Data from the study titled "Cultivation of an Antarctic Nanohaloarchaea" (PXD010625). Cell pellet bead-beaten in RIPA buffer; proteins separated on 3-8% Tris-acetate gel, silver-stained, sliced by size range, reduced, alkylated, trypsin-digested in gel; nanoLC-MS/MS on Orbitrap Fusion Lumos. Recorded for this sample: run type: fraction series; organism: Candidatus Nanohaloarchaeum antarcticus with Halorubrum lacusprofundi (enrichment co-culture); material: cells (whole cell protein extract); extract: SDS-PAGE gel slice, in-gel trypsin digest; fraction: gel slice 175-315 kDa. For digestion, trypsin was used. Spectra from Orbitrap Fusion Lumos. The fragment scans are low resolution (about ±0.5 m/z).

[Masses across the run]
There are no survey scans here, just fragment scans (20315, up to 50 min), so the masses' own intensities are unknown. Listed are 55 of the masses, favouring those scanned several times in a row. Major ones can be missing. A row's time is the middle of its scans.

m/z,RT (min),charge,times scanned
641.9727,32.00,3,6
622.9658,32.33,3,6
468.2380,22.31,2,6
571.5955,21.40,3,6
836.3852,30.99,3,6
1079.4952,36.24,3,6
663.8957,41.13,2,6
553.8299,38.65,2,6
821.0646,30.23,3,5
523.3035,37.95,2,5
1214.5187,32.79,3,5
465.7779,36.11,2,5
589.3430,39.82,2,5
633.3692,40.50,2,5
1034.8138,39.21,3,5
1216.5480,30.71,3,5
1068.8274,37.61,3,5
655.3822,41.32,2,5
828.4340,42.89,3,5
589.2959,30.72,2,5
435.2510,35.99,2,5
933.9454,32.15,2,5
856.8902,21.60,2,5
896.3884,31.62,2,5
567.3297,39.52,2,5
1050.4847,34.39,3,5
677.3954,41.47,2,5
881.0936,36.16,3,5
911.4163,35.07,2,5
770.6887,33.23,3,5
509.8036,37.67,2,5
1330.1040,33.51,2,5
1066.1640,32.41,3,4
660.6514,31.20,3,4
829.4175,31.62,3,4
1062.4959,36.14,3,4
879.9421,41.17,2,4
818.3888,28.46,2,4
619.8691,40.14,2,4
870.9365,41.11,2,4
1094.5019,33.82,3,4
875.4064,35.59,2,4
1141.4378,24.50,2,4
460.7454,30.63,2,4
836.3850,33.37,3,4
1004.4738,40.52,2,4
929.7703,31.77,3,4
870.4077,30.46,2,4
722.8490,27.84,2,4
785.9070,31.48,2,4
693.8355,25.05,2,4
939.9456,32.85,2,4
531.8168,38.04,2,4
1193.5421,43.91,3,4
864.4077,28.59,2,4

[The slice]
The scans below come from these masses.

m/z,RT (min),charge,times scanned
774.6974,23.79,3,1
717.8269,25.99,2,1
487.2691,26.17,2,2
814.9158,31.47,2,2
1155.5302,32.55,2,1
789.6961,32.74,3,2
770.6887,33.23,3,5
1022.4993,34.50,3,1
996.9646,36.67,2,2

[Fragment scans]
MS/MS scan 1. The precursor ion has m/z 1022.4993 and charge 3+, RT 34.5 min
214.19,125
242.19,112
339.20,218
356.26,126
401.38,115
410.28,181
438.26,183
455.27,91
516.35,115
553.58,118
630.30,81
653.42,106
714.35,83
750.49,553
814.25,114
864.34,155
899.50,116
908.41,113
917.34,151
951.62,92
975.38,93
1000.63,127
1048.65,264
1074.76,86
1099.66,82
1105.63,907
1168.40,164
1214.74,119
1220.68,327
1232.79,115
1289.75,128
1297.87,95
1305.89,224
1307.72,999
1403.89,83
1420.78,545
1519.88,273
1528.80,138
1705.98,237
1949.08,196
Call: QLNVFEGETVDQGEVISDGPSNPHDILR
ID confidence: secure, 99%
Labelled peaks:
401.38 y3
516.35 y4
653.42 y5
750.49 y6
951.62 y8
1048.65 y9
1105.63 y10
553.58 y10^2
1220.68 y11
1307.72 y12
1420.78 y13
1519.88 y14
1705.98 y16
1949.08 y18
975.38 y18^2
1168.40 y22^2
242.19 b2
356.26 b3
455.27 b4
1289.75 y12-H2O
339.20 b3-NH3
438.26 b4-NH3
714.35 b6-NH3
899.50 b8-H2O
1099.66 b10-H2O
1528.80 b14-H2O
214.19 a2
917.34 y17^2 or b8
1000.63 b19-H2O^2 or b9-H2O
1232.79 y23^2 or b11
1403.89 y26-H2O^2 or y13-NH3

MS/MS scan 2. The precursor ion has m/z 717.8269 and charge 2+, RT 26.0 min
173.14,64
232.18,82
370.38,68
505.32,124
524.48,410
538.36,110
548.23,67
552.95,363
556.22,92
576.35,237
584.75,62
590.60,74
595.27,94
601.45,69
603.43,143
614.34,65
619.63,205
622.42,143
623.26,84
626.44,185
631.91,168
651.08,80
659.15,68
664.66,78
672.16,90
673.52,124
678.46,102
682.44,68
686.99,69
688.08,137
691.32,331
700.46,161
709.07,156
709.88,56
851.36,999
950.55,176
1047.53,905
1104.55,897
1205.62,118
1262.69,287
Call: ATGTGPVC(+57.02)DAC(+57.02)LGR
ID confidence: secure, 99%
Labelled peaks:
232.18 y2
505.32 y4
576.35 y5
691.32 y6
851.36 y7
950.55 y8
1047.53 y9
524.48 y9^2
1104.55 y10
552.95 y10^2
1205.62 y11
603.43 y11^2
1262.69 y12
631.91 y12^2
682.44 y13^2
173.14 b2
673.52 y13-H2O^2
370.38 b5-H2O
709.07 precursor-H2O^2

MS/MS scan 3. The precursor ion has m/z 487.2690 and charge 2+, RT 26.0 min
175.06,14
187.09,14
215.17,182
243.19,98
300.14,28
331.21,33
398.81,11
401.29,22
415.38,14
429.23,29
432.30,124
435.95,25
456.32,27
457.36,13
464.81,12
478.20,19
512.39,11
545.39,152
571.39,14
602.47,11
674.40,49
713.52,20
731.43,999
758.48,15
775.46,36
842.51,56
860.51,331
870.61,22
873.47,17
Call: LEGEITGVR
ID confidence: secure, 99%
Labelled peaks:
331.21 y3
432.30 y4
545.39 y5
674.40 y6
731.43 y7
860.51 y8
243.19 b2
300.14 b3
429.23 b4
842.51 y8-H2O
215.17 a2
401.29 a4

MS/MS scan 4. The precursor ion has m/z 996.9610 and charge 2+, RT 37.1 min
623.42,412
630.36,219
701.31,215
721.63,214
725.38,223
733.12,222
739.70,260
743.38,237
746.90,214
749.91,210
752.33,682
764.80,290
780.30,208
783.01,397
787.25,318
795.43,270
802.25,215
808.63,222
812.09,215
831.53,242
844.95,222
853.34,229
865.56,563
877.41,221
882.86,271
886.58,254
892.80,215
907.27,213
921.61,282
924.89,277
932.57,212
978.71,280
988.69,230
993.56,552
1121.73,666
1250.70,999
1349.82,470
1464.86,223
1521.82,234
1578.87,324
Call: IADDGGDVEQQIETAFER
ID confidence: secure, 99%
Labelled peaks:
623.42 y5
752.33 y6
865.56 y7
993.56 y8
1121.73 y9
1250.70 y10
1349.82 y11
1464.86 y12
733.12 y12^2
1521.82 y13
1578.87 y14
743.38 b8
725.38 b8-H2O

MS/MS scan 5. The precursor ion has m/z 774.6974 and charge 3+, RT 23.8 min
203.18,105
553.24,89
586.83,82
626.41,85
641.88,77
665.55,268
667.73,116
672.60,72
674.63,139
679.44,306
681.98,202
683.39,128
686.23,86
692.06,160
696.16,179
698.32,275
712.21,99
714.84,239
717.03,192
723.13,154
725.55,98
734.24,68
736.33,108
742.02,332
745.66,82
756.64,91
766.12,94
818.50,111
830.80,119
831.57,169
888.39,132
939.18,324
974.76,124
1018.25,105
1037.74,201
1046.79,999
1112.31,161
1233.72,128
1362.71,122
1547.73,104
Call: VMGSATDIGSEGD(+57.02)VQHKGYGTR
ID confidence: outside chance, 30%
Also possible: VMGSATDIGSE(+57.02)GDVQHKGYGTR, outside chance, 25%; VMGSATDIGSEGDVQH(+57.02)KGYGTR, outside chance, 10%
Too few site-determining ions to place the modification firmly.
Labelled peaks for the first candidate:
553.24 y5
818.50 y7
745.66 y13^2
1547.73 y14
830.80 y15^2
888.39 y16^2
939.18 y17^2
626.41 y17^3
974.76 y18^2
1018.25 y19^2
679.44 y19^3
1046.79 y20^2
698.32 y20^3
1112.31 y21^2
742.02 y21^3
717.03 b21^3
203.18 a2

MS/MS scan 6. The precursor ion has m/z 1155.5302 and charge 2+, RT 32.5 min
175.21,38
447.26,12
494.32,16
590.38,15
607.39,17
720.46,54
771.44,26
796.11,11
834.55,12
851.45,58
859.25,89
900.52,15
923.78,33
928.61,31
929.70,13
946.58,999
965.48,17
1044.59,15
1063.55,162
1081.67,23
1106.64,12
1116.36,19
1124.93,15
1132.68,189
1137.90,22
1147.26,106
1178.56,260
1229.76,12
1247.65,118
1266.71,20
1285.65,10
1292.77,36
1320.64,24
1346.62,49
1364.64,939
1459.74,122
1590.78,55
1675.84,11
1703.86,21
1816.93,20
Call: FTSEETRPDDADPEILGFDR
ID confidence: secure, 99%
Labelled peaks:
175.21 y1
494.32 y4
607.39 y5
720.46 y6
946.58 y8
1132.68 y10
1247.65 y11
1459.74 y13
859.25 y15^2
923.78 y16^2
851.45 b7
1063.55 b9
1178.56 b10
1364.64 b12
1590.78 b14
1703.86 b15
1816.93 b16
590.38 y5-NH3
928.61 y8-H2O
1044.59 y9-NH3
447.26 b4-H2O
1346.62 b12-H2O
929.70 y8-H2O+i

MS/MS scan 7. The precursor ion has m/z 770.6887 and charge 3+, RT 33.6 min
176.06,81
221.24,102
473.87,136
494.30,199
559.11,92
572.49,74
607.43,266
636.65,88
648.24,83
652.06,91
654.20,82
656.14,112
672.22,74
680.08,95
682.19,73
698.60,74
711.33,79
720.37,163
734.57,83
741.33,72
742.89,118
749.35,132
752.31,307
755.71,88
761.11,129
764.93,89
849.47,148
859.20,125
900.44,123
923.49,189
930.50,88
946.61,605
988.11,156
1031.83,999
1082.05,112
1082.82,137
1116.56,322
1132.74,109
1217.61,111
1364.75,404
Same neutral mass as scan 6, in a different charge state. The peaks in common include that scan's b12, y4, y5, y6, y8, y10, y15^2 and y16^2.
Call: FTSEETRPDDADPEILGFDR
ID confidence: secure, 99%
Labelled peaks:
494.30 y4
607.43 y5
720.37 y6
849.47 y7
946.61 y8
473.87 y8^2
1132.74 y10
859.20 y15^2
923.49 y16^2
988.11 y17^2
1031.83 y18^2
1082.05 y19^2
1364.75 b12
930.50 b8-H2O
221.24 a2
764.93 precursor-H2O^3

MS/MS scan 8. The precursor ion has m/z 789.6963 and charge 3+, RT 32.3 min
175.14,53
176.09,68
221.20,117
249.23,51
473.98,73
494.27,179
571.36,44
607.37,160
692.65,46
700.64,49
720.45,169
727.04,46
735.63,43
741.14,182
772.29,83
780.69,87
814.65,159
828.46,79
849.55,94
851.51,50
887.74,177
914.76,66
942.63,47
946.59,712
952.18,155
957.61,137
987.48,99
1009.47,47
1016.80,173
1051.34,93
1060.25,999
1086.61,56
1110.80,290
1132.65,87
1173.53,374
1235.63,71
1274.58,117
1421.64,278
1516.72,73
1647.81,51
Call: FTSEETRPD(+57.02)DADPEILGFDR
ID confidence: outside chance, 35%
Also possible: FTSEETRPDD(+57.02)ADPEILGFDR, outside chance, 35%
Too few site-determining ions to place the modification firmly.
Labelled peaks for the first candidate:
175.14 y1
494.27 y4
607.37 y5
720.45 y6
849.55 y7
946.59 y8
473.98 y8^2
1132.65 y10
1516.72 y13
887.74 y15^2
952.18 y16^2
1016.80 y17^2
1060.25 y18^2
1110.80 y19^2
741.14 y19^3
249.23 b2
851.51 b7
1235.63 b10
1421.64 b12
1647.81 b14
221.20 a2
1051.34 y18-H2O^2 or y18-NH3^2

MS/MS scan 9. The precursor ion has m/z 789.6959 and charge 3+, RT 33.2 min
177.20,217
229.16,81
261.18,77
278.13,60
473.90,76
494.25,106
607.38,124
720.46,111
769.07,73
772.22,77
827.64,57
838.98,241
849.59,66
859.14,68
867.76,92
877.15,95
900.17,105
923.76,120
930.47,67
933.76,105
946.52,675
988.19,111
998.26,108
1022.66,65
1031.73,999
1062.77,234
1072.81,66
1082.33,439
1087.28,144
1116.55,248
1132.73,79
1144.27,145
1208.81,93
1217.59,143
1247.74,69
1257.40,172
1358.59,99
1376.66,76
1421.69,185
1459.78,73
Compared with scan 6, the neutral mass is about 57.02 Da heavier. Recurring here: scan 6's y5, y6, y8, y10, y11, y13, y15^2 and y16^2. Moved by the same mass: that scan's b12 to 1421.69.
Call: (+57.02)-FTSEETRPDDADPEILGFDR
ID confidence: probable, 85%
Labelled peaks:
494.25 y4
607.38 y5
720.46 y6
849.59 y7
946.52 y8
473.90 y8^2
1132.73 y10
1247.74 y11
1459.78 y13
859.14 y15^2
923.76 y16^2
988.19 y17^2
1031.73 y18^2
1082.33 y19^2
1421.69 b12
1022.66 y18-H2O^2
1217.59 b10-H2O
177.20 a1
278.13 a2

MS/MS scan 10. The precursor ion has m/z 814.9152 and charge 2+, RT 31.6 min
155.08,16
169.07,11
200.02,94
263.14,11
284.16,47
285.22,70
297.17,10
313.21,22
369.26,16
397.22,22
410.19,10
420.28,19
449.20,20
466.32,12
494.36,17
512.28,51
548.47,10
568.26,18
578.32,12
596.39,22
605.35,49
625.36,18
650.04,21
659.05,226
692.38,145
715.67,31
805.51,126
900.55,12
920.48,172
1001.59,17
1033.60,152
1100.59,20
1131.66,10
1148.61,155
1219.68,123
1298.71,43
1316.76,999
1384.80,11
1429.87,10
Call: AGALPADLDISGQGTSR
ID confidence: secure, 99%
Labelled peaks:
420.28 y4
605.35 y6
692.38 y7
805.51 y8
920.48 y9
1033.60 y10
1148.61 y11
1219.68 y12
1316.76 y13
659.05 y13^2
715.67 y14^2
200.02 b3
313.21 b4
596.39 b7
1298.71 y13-H2O
650.04 y13-H2O^2
578.32 b7-H2O
285.22 a4

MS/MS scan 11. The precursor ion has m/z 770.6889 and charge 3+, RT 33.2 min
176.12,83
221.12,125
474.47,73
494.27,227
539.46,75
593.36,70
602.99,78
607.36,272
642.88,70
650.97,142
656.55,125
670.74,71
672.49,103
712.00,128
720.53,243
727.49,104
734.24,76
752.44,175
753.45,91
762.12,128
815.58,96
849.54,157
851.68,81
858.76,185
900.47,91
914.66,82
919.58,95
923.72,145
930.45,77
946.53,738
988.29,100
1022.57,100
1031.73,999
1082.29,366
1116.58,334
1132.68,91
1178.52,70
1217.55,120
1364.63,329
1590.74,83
Same precursor as scan 7 and at about the same time. Recurring here: scan 7's y7, y8, y10, y15^2, y16^2, y17^2, y18^2 and y19^2.
Call: FTSEETRPDDADPEILGFDR
ID confidence: secure, 99%
Labelled peaks:
494.27 y4
607.36 y5
720.53 y6
849.54 y7
946.53 y8
1132.68 y10
539.46 y14^3
858.76 y15^2
923.72 y16^2
988.29 y17^2
1031.73 y18^2
1082.29 y19^2
1178.52 b10
1364.63 b12
1590.74 b14
914.66 y16-H2O^2
1022.57 y18-H2O^2
930.45 b8-H2O
221.12 a2

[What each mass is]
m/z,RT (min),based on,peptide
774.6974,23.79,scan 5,VMGSATDIGSEGD(+57.02)VQHKGYGTR (only a guess)
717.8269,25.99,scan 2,ATGTGPVC(+57.02)DAC(+57.02)LGR
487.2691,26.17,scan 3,LEGEITGVR
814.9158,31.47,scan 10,AGALPADLDISGQGTSR
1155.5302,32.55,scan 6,FTSEETRPDDADPEILGFDR
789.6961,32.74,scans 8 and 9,(+57.02)-FTSEETRPDDADPEILGFDR
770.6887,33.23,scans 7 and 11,FTSEETRPDDADPEILGFDR
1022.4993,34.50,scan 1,QLNVFEGETVDQGEVISDGPSNPHDILR
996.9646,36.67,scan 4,IADDGGDVEQQIETAFER